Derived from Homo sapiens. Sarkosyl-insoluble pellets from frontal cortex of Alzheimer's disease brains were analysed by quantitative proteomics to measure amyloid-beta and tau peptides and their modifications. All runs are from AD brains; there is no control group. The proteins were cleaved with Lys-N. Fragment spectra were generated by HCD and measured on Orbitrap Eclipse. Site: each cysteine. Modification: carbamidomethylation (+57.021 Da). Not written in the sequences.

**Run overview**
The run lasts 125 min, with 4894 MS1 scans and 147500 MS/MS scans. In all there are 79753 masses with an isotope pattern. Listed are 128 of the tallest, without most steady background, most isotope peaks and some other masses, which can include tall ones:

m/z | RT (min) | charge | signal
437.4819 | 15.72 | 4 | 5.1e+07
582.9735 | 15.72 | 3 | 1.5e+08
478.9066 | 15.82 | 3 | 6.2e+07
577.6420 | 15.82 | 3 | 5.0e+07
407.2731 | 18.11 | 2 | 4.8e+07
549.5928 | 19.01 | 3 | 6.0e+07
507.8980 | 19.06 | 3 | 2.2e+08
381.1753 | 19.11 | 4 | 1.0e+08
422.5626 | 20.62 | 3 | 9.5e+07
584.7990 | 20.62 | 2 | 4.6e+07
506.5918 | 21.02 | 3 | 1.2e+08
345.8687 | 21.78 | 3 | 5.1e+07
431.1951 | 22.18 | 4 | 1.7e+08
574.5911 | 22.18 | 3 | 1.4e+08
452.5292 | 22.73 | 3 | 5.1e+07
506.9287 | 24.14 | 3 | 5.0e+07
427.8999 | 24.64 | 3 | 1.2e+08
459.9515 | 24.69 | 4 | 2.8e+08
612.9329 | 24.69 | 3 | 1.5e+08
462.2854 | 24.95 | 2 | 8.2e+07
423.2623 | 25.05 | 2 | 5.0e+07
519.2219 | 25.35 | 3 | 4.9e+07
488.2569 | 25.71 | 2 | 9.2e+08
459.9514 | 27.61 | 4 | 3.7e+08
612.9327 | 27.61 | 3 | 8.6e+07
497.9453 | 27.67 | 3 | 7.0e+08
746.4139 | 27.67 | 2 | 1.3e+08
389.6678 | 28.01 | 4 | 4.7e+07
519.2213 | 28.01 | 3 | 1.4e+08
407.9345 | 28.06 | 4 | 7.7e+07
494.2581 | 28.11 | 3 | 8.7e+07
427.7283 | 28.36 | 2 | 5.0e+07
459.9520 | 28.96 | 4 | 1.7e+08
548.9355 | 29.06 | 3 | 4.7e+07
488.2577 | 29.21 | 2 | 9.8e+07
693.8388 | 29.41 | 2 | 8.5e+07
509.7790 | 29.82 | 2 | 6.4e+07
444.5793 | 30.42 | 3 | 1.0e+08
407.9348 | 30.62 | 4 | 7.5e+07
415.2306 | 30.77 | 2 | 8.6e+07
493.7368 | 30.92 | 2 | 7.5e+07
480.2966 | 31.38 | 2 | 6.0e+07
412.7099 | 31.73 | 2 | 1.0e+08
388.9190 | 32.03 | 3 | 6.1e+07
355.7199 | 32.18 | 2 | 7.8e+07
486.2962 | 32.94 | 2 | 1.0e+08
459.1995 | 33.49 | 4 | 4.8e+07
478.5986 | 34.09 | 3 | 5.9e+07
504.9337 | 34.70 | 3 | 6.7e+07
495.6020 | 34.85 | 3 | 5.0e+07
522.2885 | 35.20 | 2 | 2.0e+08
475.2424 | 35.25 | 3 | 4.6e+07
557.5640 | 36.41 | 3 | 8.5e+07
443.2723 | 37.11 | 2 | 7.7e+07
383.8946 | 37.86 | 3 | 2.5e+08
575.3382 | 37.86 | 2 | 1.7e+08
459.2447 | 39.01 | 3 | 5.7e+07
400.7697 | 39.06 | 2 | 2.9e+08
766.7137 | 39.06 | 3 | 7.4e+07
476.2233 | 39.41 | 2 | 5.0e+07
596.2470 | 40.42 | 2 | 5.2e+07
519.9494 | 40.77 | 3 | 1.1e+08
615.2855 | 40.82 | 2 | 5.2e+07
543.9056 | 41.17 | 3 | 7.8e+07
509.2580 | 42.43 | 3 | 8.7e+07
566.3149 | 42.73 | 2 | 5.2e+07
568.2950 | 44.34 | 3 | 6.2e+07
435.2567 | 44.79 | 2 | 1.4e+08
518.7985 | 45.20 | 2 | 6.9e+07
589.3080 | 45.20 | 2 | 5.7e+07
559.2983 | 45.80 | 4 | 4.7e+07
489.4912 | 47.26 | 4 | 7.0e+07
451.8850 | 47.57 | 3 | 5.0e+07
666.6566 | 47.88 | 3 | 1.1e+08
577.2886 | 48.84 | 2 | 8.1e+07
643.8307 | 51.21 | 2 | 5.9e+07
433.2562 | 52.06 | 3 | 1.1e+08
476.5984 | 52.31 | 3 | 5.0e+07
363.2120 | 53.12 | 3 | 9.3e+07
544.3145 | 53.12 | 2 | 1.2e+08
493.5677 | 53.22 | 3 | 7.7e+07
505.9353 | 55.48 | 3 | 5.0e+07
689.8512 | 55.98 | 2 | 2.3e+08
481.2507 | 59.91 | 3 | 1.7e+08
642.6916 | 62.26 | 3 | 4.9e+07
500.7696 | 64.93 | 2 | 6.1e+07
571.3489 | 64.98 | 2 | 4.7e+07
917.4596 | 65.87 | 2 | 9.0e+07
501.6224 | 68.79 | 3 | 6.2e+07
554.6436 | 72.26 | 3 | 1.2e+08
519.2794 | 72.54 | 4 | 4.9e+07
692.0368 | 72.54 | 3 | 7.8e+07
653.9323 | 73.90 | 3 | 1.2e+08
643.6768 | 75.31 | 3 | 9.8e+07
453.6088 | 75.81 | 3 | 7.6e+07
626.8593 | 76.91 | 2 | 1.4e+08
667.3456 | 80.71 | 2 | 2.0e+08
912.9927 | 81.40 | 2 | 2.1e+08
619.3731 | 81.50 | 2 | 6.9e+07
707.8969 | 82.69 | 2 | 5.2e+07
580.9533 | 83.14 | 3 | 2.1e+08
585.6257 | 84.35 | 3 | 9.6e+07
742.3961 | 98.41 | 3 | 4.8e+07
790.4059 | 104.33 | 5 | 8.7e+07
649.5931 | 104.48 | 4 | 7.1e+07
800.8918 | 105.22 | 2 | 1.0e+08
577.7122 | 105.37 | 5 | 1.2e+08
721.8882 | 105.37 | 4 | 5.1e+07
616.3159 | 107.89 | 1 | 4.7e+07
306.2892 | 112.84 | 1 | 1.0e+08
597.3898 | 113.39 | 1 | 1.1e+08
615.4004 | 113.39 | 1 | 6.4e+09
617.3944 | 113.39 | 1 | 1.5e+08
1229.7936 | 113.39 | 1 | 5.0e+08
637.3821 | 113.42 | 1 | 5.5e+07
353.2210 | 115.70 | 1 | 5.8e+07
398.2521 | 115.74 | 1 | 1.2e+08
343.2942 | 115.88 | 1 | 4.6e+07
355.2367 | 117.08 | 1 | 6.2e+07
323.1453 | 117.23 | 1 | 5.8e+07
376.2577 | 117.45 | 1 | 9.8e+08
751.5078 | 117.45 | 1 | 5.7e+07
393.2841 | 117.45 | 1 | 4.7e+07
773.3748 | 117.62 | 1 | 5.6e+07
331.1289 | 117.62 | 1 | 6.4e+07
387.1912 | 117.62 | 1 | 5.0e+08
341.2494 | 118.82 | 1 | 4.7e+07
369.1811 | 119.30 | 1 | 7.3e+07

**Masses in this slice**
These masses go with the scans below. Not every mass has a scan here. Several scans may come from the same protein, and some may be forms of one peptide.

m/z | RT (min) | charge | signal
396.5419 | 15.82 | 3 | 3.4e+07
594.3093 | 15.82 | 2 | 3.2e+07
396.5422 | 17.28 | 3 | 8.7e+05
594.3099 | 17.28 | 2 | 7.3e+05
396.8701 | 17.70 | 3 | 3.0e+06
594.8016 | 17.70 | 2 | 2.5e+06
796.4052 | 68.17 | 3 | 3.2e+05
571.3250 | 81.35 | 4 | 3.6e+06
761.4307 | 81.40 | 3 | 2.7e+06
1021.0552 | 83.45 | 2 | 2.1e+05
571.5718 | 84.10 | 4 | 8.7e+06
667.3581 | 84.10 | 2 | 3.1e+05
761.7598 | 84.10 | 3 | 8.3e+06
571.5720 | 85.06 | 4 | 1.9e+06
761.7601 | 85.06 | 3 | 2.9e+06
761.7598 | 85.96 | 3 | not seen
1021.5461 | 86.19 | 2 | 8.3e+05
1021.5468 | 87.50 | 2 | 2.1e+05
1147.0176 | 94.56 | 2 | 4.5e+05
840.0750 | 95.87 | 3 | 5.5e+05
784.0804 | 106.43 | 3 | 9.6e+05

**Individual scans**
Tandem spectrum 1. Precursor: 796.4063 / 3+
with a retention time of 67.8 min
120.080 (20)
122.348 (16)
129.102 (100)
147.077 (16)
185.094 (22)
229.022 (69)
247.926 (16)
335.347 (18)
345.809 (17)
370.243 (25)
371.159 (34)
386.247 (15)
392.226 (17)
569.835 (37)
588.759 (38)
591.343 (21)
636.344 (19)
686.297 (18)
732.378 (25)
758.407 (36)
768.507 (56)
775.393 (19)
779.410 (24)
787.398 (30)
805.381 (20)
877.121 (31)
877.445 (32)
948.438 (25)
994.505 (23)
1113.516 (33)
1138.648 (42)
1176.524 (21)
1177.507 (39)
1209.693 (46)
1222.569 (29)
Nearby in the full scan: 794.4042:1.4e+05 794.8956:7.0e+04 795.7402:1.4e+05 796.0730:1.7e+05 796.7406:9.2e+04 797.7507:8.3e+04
Matched peaks: 120.080 [F immonium]; 371.159 [int. PSAD]; 569.835 [b11^2]; 588.759 [y10^2]; 686.297 [y6]; 768.507 [b7]; 1138.648 [b11]; 1176.524 [y10]; 1209.693 [b12]
Peptide candidates:
* KRVIISAPSADAPM[Oxidation]FVMGVNHE picked at isotope +2 | 40%
* KRVIISAPSADAPMFVM[Oxidation]GVNHE picked at isotope +2 | 20%
* none of these | 40%
Source protein: Glyceraldehyde-3-phosphate dehydrogenase (GAPDH, P04406), if the peptide is right

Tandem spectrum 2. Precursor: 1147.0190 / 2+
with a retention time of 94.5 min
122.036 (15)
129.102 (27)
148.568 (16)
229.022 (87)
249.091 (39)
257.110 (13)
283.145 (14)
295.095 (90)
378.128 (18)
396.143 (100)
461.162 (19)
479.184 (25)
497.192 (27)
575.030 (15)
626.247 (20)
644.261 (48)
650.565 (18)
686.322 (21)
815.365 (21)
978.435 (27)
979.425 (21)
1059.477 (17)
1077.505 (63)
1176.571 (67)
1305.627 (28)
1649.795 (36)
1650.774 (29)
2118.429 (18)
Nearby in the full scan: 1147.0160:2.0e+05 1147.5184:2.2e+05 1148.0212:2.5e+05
Matched peaks: 249.091 [int. TM[Oxidation]]; 295.095 [y2]; 378.128 [y3-18]; 396.143 [y3]; 479.184 [y4-18]; 497.192 [y4]; 626.247 [y5-18]; 644.261 [y5]; 686.322 [b7]; 815.365 [b8]; 978.435 [b9]; 1059.477 [b10-18]; 1077.505 [b10]; 1176.571 [b11]; 1305.627 [b12]; 1649.795 [b16]
Peptide candidates:
* KWGDAGAEYVVESTGVFTTM[Oxidation]E | 99%
Source protein: Glyceraldehyde-3-phosphate dehydrogenase (GAPDH, P04406)

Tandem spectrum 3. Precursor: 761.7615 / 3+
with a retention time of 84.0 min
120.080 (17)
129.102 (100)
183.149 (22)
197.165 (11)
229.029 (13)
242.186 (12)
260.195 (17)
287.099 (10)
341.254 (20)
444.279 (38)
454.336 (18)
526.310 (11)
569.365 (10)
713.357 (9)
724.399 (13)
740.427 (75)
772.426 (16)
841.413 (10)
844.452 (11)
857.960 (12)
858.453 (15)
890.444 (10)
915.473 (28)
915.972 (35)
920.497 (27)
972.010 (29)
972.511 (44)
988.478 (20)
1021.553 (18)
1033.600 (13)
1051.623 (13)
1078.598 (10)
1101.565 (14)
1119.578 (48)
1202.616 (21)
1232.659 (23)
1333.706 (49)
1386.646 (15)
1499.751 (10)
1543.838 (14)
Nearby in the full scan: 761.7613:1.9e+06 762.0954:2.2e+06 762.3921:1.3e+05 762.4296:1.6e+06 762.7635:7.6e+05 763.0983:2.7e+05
Matched peaks: 120.080 [F immonium]; 242.186 [b2]; 260.195 [y2]; 287.099 [int. N[Deamidated]GN]; 341.254 [b3]; 444.279 [y4]; 454.336 [b4]; 526.310 [b10^2]; 569.365 [b5]; 740.427 [b7]; 772.426 [y13^2]; 844.452 [y7]; 857.960 [y15^2]; 915.473 [y16^2]; 915.972 [y16^2 iso1]; 920.497 [b16^2]; 972.010 [y17^2]; 972.511 [y8]; 1021.553 [y18^2]; 1033.600 [b10-18]; 1051.623 [b10]; 1101.565 [y9-18]; 1119.578 [y9]; 1232.659 [y10]; 1333.706 [y11]; 1543.838 [y13]
Peptide candidates:
* KLVIN[Deamidated]GNPITIFQERDPSKI | 98%
Source protein: Glyceraldehyde-3-phosphate dehydrogenase (GAPDH, P04406)

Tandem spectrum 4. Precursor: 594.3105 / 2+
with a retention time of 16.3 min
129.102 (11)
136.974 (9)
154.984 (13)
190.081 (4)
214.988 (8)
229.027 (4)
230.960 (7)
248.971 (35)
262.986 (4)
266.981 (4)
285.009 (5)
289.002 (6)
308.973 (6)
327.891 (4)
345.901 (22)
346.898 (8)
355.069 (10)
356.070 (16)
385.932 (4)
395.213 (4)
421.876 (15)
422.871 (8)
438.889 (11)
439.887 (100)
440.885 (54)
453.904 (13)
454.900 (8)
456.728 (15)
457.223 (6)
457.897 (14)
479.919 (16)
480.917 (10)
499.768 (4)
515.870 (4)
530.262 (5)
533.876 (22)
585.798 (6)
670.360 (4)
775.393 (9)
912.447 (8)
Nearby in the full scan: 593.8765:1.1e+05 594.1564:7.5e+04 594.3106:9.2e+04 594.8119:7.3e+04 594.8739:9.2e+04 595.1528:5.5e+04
Matched peaks: 190.081 [y2]; 395.213 [b3-18]; 456.728 [y9^2]; 499.768 [b9^2]; 530.262 [y10^2]; 585.798 [parent-17^2]; 670.360 [b6]; 775.393 [y8]; 912.447 [y9]
Peptide candidates:
* KFHGTVKAENG | 90%
Source protein: Glyceraldehyde-3-phosphate dehydrogenase (GAPDH, P04406)

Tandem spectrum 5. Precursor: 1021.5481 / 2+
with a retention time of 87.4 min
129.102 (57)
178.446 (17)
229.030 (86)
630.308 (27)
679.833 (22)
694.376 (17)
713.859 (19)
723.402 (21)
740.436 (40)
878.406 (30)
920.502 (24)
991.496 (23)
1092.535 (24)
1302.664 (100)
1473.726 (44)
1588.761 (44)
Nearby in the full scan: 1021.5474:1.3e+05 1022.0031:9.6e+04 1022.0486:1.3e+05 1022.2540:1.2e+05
Against scan 3, the neutral mass is about 241.18 Da lighter. The peaks in common include scan 3's b7 and b16^2. Shifted by that mass: that scan's y9 to 878.406 (y7 here), y10 to 991.496 (y8 here), y11 to 1092.535 (y9 here), y13 to 1302.664 (y11 here).
Matched peaks: 723.402 [b7-17]; 740.436 [b7]; 878.406 [y7]; 920.502 [b16^2]; 991.496 [y8]; 1092.535 [y9]; 1302.664 [y11]; 1473.726 [y13]; 1588.761 [y14]
Peptide candidates:
* KLVIN[Deamidated]GNPITIFQERDPS | 85%
* KLVINGN[Deamidated]PITIFQERDPS | 5%
Source protein: Glyceraldehyde-3-phosphate dehydrogenase (GAPDH, P04406)

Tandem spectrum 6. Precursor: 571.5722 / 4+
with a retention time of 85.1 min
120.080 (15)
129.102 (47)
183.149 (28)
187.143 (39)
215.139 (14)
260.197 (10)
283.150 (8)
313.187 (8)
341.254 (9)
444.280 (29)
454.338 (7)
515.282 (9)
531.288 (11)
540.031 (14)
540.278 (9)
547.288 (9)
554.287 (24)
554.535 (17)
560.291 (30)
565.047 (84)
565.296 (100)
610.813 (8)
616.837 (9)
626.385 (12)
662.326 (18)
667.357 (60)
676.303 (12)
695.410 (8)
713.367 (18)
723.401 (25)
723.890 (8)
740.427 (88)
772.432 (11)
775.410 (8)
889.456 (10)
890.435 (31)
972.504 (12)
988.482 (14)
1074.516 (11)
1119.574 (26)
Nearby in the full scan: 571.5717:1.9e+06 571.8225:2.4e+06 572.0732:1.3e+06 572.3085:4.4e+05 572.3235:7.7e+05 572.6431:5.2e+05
Same neutral mass as scan 3, in a different charge state. The peaks in common include that scan's b3, b4, b7, y2, y4, y8, y9 and y13^2.
Matched peaks: 120.080 [F immonium]; 260.197 [y2]; 313.187 [int. PSK]; 341.254 [b3]; 444.280 [y4]; 454.338 [b4]; 515.282 [y13^3]; 560.291 [y9^2]; 616.837 [y10^2]; 626.385 [b6]; 667.357 [y11^2]; 723.401 [b7-17]; 740.427 [b7]; 772.432 [y13^2]; 972.504 [y8]; 1119.574 [y9]
Peptide candidates:
* KLVIN[Deamidated]GNPITIFQERDPSKI | 95%
Source protein: Glyceraldehyde-3-phosphate dehydrogenase (GAPDH, P04406)

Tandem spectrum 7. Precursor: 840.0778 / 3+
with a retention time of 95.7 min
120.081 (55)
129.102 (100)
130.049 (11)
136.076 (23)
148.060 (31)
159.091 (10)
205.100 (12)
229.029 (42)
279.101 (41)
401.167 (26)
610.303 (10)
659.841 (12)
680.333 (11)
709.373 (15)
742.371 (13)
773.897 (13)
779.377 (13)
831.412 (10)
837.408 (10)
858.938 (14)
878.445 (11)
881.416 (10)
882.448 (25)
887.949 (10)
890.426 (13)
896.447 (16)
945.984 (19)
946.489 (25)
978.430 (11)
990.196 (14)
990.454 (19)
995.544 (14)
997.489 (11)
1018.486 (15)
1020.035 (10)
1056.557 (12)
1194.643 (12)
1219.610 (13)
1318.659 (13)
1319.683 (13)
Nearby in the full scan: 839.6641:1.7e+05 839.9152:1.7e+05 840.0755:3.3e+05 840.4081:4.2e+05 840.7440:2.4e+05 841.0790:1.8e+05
Matched peaks: 120.081 [F immonium]; 130.049 [y1-18]; 136.076 [Y immonium]; 148.060 [y1]; 159.091 [W immonium]; 279.101 [y2]; 610.303 [b11^2]; 659.841 [b12^2]; 709.373 [b13^2]; 773.897 [b14^2]; 858.938 [b16-18^2]; 896.447 [b17^2]; 945.984 [b18^2]; 946.489 [b18^2 iso1]; 1056.557 [b10]; 1219.610 [b11]
Peptide candidates:
* KIKWGDAGAEYVVESTGVFTTME | 90%
Source protein: Glyceraldehyde-3-phosphate dehydrogenase (GAPDH, P04406)

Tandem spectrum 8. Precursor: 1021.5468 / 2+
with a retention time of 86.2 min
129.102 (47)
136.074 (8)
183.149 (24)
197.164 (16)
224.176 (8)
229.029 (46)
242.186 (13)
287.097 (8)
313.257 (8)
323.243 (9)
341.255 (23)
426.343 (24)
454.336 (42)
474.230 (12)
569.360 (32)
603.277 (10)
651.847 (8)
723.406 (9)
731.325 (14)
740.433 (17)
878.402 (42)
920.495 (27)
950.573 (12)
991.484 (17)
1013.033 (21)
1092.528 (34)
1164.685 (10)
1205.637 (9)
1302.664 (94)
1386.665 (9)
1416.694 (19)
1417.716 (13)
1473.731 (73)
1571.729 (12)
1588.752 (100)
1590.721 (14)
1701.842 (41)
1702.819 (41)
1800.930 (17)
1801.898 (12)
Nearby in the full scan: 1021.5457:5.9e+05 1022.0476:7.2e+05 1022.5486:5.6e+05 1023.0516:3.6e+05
Same precursor as scan 5. Recurring here: that scan's b7, b16^2, y7, y8, y9, y11, y13 and y14.
Matched peaks: 224.176 [b2-18]; 242.186 [b2]; 287.097 [int. N[Deamidated]GN]; 313.257 [a3]; 323.243 [b3-18]; 341.255 [b3]; 426.343 [a4]; 454.336 [b4]; 474.230 [y4]; 569.360 [b5]; 603.277 [y5]; 651.847 [y11^2]; 723.406 [b7-17]; 731.325 [y6]; 740.433 [b7]; 878.402 [y7]; 920.495 [b16^2]; 950.573 [b9]; 991.484 [y8]; 1013.033 [parent-17^2]; 1092.528 [y9]; 1164.685 [b11]; 1205.637 [y10]; 1302.664 [y11]; 1416.694 [y12]; 1473.731 [y13]; 1571.729 [y14-17]; 1588.752 [y14]; 1701.842 [y15]; 1800.930 [y16]
Peptide candidates:
* KLVIN[Deamidated]GNPITIFQERDPS | 99%
Source protein: Glyceraldehyde-3-phosphate dehydrogenase (GAPDH, P04406)

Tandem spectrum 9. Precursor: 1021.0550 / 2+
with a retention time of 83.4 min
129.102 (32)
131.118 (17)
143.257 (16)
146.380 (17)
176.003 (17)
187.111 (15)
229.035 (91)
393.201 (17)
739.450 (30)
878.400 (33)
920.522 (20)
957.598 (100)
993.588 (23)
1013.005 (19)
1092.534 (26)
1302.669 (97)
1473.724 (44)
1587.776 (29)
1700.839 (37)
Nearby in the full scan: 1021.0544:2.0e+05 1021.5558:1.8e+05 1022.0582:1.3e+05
Against scan 8, this peptide measures about 0.98 Da lighter. The peaks in common include that scan's y7, y9, y11 and y13. Moved by the same mass: scan 8's b7 to 739.450, y14 to 1587.776, y15 to 1700.839.
Matched peaks: 739.450 [b7]; 878.400 [y7]; 1092.534 [y9]; 1302.669 [y11]; 1473.724 [y13]; 1587.776 [y14]; 1700.839 [y15]
Peptide candidates:
* KLVINGNPITIFQERDPS | 90%
Source protein: Glyceraldehyde-3-phosphate dehydrogenase (GAPDH, P04406)

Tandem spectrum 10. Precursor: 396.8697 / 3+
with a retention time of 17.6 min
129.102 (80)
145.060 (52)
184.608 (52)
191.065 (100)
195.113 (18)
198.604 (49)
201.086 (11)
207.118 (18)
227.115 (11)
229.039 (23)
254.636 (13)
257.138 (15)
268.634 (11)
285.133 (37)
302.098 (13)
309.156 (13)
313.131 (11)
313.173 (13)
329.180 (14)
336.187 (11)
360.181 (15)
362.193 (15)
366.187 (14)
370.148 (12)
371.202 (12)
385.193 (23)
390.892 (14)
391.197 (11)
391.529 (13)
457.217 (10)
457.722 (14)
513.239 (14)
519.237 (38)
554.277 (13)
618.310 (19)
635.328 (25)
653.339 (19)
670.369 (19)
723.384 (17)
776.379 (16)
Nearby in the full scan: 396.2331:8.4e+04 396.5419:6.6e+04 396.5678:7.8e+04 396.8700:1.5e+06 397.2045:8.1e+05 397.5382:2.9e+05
Relative to scan 4, the neutral mass is about 0.98 Da heavier. Recurring here: that scan's b6. Shifted by that mass, divided by the ion's charge: scan 4's y2 to 191.065, y8 to 776.379, y9^2 to 457.217.
Matched peaks: 191.065 [y2]; 198.604 [b3-17^2]; 207.118 [b3^2]; 227.115 [b4-17^2]; 302.098 [y3-18]; 329.180 [int. KAE]; 360.181 [y7^2]; 391.197 [parent-17^3]; 391.529 [parent-17^3 iso1]; 457.217 [y9^2]; 519.237 [y5]; 554.277 [b5-17]; 618.310 [y6]; 653.339 [b6-17]; 670.369 [b6]; 776.379 [y8]
Peptide candidates:
* KFHGTVKAEN[Deamidated]G | 95%
Source protein: Glyceraldehyde-3-phosphate dehydrogenase (GAPDH, P04406)

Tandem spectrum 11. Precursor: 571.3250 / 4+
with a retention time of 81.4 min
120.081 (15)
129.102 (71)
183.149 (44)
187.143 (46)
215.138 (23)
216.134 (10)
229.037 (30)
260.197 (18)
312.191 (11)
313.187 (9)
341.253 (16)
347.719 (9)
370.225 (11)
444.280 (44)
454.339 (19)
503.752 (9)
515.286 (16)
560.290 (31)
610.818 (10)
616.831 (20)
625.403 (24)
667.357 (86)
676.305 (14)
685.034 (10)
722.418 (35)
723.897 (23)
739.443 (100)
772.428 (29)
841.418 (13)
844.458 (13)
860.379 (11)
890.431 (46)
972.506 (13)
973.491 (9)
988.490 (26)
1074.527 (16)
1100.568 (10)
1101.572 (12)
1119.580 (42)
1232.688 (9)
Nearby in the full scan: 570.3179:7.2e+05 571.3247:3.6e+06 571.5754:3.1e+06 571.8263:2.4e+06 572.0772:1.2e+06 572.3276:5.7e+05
Relative to scan 6, this peptide measures about 0.99 Da lighter. Recurring here: scan 6's y4, y8, y9, y9^2, y10^2, y11^2, y13^2 and y13^3. Shifted by that mass: scan 6's b6 to 625.403, b7 to 739.443.
Matched peaks: 120.081 [F immonium]; 187.143 [int. IT-28]; 215.138 [int. IT]; 216.134 [int. SK]; 260.197 [y2]; 312.191 [int. PIT]; 313.187 [int. PSK]; 341.253 [b3]; 370.225 [b7^2]; 444.280 [y4]; 454.339 [b4]; 515.286 [y13^3]; 560.290 [y9^2]; 616.831 [y10^2]; 625.403 [b6]; 667.357 [y11^2]; 722.418 [b7-17]; 723.897 [y12^2]; 739.443 [b7]; 772.428 [y13^2]; 844.458 [y7]; 972.506 [y8]; 1101.572 [y9-18]; 1119.580 [y9]
Peptide candidates:
* KLVINGNPITIFQERDPSKI | 99%
Source protein: Glyceraldehyde-3-phosphate dehydrogenase (GAPDH, P04406)

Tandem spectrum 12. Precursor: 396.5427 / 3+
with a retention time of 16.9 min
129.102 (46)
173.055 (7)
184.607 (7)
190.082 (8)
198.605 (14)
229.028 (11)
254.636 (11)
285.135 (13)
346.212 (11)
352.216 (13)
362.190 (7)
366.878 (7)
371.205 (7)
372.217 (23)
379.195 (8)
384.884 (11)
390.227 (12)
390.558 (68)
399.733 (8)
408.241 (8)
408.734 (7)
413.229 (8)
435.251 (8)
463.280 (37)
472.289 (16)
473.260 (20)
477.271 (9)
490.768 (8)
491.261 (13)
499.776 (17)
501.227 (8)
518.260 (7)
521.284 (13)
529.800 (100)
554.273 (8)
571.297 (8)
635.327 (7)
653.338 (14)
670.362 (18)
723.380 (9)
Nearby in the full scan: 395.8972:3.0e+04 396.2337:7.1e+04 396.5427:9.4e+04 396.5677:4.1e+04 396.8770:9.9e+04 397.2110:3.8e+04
Same neutral mass as scan 4, in a different charge state. Shared peaks include that scan's b6, b9^2 and y2.
Matched peaks: 173.055 [y2-17]; 190.082 [y2]; 198.605 [b3-17^2]; 379.195 [y8-18^2]; 399.733 [b7^2]; 413.229 [b3]; 435.251 [b8^2]; 490.768 [b9-18^2]; 491.261 [b9-17^2]; 499.776 [b9^2]; 501.227 [y5-17]; 518.260 [y5]; 554.273 [b5-17]; 571.297 [b5]; 653.338 [b6-17]; 670.362 [b6]
Peptide candidates:
* KFHGTVKAENG | 99%
Source protein: Glyceraldehyde-3-phosphate dehydrogenase (GAPDH, P04406)

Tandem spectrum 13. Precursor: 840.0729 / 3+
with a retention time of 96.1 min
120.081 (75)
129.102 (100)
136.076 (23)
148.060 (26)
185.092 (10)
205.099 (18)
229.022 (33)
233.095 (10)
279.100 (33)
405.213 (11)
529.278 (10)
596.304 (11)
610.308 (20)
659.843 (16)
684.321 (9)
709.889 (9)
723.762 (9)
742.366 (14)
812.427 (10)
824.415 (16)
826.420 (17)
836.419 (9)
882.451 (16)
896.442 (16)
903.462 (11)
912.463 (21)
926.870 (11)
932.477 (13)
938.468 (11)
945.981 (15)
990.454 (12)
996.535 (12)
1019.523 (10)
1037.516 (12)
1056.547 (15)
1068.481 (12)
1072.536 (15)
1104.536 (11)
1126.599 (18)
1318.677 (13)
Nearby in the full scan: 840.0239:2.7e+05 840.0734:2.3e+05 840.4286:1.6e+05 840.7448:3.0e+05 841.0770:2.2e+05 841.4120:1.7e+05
The same precursor as scan 7 and at about the same time. Recurring here: scan 7's b10, b11^2, b12^2, b17^2, b18^2, y1 and y2.
Matched peaks: 120.081 [F immonium]; 136.076 [Y immonium]; 148.060 [y1]; 279.100 [y2]; 405.213 [int. TGVF]; 610.308 [b11^2]; 659.843 [b12^2]; 896.442 [b17^2]; 945.981 [b18^2]; 1019.523 [b19^2]; 1056.547 [b10]; 1318.677 [b12]
Peptide candidates:
* KIKWGDAGAEYVVESTGVFTTME | 90%
Source protein: Glyceraldehyde-3-phosphate dehydrogenase (GAPDH, P04406)

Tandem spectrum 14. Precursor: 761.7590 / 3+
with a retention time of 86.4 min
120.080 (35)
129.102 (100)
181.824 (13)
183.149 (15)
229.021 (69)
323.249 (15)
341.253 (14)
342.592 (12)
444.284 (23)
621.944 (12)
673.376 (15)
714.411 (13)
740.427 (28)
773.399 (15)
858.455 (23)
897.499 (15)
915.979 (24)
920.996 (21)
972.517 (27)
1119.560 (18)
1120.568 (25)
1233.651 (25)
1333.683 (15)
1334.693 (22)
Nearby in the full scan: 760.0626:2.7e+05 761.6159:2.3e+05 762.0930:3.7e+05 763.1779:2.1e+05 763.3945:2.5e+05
Against scan 11, this peptide measures about 0.98 Da heavier. The peaks in common include that scan's b3 and y4. Shifted by that mass: that scan's y9 to 1120.568.
Matched peaks: 120.080 [F immonium]; 323.249 [b3-18]; 341.253 [b3]; 444.284 [y4]; 858.455 [y15^2]; 1120.568 [y9]; 1233.651 [y10]; 1334.693 [y11]
Peptide candidates:
* KLVINGNPITIFQ[Deamidated]ERDPSKI | 55%
* KLVINGN[Deamidated]PITIFQERDPSKI | 10%
* KLVIN[Deamidated]GNPITIFQERDPSKI | 5%
* none of these | 30%
Source protein: Glyceraldehyde-3-phosphate dehydrogenase (GAPDH, P04406), if the peptide is right

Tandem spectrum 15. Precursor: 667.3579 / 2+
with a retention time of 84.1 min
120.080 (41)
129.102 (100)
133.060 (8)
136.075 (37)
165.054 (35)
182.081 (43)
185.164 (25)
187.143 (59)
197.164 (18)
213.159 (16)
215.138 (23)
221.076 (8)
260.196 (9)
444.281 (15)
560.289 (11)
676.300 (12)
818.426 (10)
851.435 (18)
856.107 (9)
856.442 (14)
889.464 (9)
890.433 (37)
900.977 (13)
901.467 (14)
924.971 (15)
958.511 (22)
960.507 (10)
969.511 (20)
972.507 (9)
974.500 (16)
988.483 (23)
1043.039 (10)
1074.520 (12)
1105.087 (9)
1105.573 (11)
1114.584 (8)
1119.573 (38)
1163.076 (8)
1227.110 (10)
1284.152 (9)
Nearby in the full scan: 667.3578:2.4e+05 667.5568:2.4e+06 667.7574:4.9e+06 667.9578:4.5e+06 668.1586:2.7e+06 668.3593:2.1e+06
Against scan 11, the neutral mass is about 948.57 Da lighter. The peaks in common include scan 11's y2, y4, y8, y9 and y9^2.
Matched peaks: 120.080 [F immonium]; 187.143 [a2]; 215.138 [b2]; 260.196 [y2]; 444.281 [y4]; 560.289 [y9^2]; 890.433 [b7]; 972.507 [y8]; 1074.520 [b9]; 1119.573 [y9]
Peptide candidates:
* TIFQERDPSKI | 85%
* none of these | 15%
Source protein: Glyceraldehyde-3-phosphate dehydrogenase (GAPDH, P04406)

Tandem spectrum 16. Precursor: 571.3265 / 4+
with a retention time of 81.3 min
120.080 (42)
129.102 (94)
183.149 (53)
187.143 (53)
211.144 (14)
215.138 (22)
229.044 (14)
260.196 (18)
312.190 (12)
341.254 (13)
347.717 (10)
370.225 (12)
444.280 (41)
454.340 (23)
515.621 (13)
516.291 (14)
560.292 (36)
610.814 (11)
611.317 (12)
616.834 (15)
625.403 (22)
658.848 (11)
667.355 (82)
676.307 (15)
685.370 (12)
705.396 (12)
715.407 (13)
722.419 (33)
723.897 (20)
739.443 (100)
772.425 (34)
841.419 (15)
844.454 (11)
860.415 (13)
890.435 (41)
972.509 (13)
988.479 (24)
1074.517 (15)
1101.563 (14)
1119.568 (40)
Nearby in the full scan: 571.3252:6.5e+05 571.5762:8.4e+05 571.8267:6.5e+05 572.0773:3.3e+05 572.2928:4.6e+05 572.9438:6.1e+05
Same precursor as scan 11 and at about the same time. The peaks in common include scan 11's y7, y8, y9, y9^2, y10^2, y11^2, y12^2 and y13^2.
Matched peaks: 120.080 [F immonium]; 183.149 [int. PI-28]; 187.143 [int. IT-28]; 211.144 [int. PI]; 215.138 [int. IT]; 260.196 [y2]; 312.190 [int. PIT]; 341.254 [b3]; 370.225 [b7^2]; 444.280 [y4]; 454.340 [b4]; 560.292 [y9^2]; 616.834 [y10^2]; 625.403 [b6]; 658.848 [y11-17^2]; 667.355 [y11^2]; 715.407 [y6]; 722.419 [b7-17]; 723.897 [y12^2]; 739.443 [b7]; 772.425 [y13^2]; 844.454 [y7]; 972.509 [y8]; 1101.563 [y9-18]; 1119.568 [y9]
Peptide candidates:
* KLVINGNPITIFQERDPSKI | 99%
Source protein: Glyceraldehyde-3-phosphate dehydrogenase (GAPDH, P04406)

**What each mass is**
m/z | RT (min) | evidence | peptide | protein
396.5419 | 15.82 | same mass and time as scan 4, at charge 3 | KFHGTVKAENG | GAPDH
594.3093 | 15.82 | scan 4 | KFHGTVKAENG | GAPDH
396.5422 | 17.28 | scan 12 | KFHGTVKAENG | GAPDH
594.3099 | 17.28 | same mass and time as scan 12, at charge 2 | KFHGTVKAENG | GAPDH
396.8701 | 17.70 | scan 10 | KFHGTVKAEN[Deamidated]G | GAPDH
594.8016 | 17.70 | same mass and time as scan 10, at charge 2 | KFHGTVKAEN[Deamidated]G | GAPDH
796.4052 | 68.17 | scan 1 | KRVIISAPSADAPM[Oxidation]FVMGVNHE picked at isotope +2 (only a guess) | GAPDH, if the peptide is right
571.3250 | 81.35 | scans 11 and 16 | KLVINGNPITIFQERDPSKI | GAPDH
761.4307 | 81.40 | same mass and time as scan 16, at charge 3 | KLVINGNPITIFQERDPSKI | GAPDH
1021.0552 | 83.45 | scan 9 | KLVINGNPITIFQERDPS | GAPDH
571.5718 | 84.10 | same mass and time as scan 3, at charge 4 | KLVIN[Deamidated]GNPITIFQERDPSKI | GAPDH
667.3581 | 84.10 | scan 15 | TIFQERDPSKI | GAPDH
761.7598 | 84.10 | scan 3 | KLVIN[Deamidated]GNPITIFQERDPSKI | GAPDH
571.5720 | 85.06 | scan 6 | KLVIN[Deamidated]GNPITIFQERDPSKI | GAPDH
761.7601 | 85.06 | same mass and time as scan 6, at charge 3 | KLVIN[Deamidated]GNPITIFQERDPSKI | GAPDH
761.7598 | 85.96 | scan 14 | KLVINGNPITIFQ[Deamidated]ERDPSKI (uncertain) | GAPDH, if the peptide is right
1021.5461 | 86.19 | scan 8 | KLVIN[Deamidated]GNPITIFQERDPS | GAPDH
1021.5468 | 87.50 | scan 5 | KLVIN[Deamidated]GNPITIFQERDPS (site uncertain) | GAPDH
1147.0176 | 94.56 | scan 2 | KWGDAGAEYVVESTGVFTTM[Oxidation]E | GAPDH
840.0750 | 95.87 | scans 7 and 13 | KIKWGDAGAEYVVESTGVFTTME | GAPDH
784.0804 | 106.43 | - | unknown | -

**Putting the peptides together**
- Scans 2, 3, 4, 5, 6, 7, 8, 9, 10, 11, 12, 13, 15 and 16: 6 peptides of Glyceraldehyde-3-phosphate dehydrogenase (GAPDH, P04406). These scans cover residues 55-106 of its 335 residues. Scans 1 and 14 may belong here too.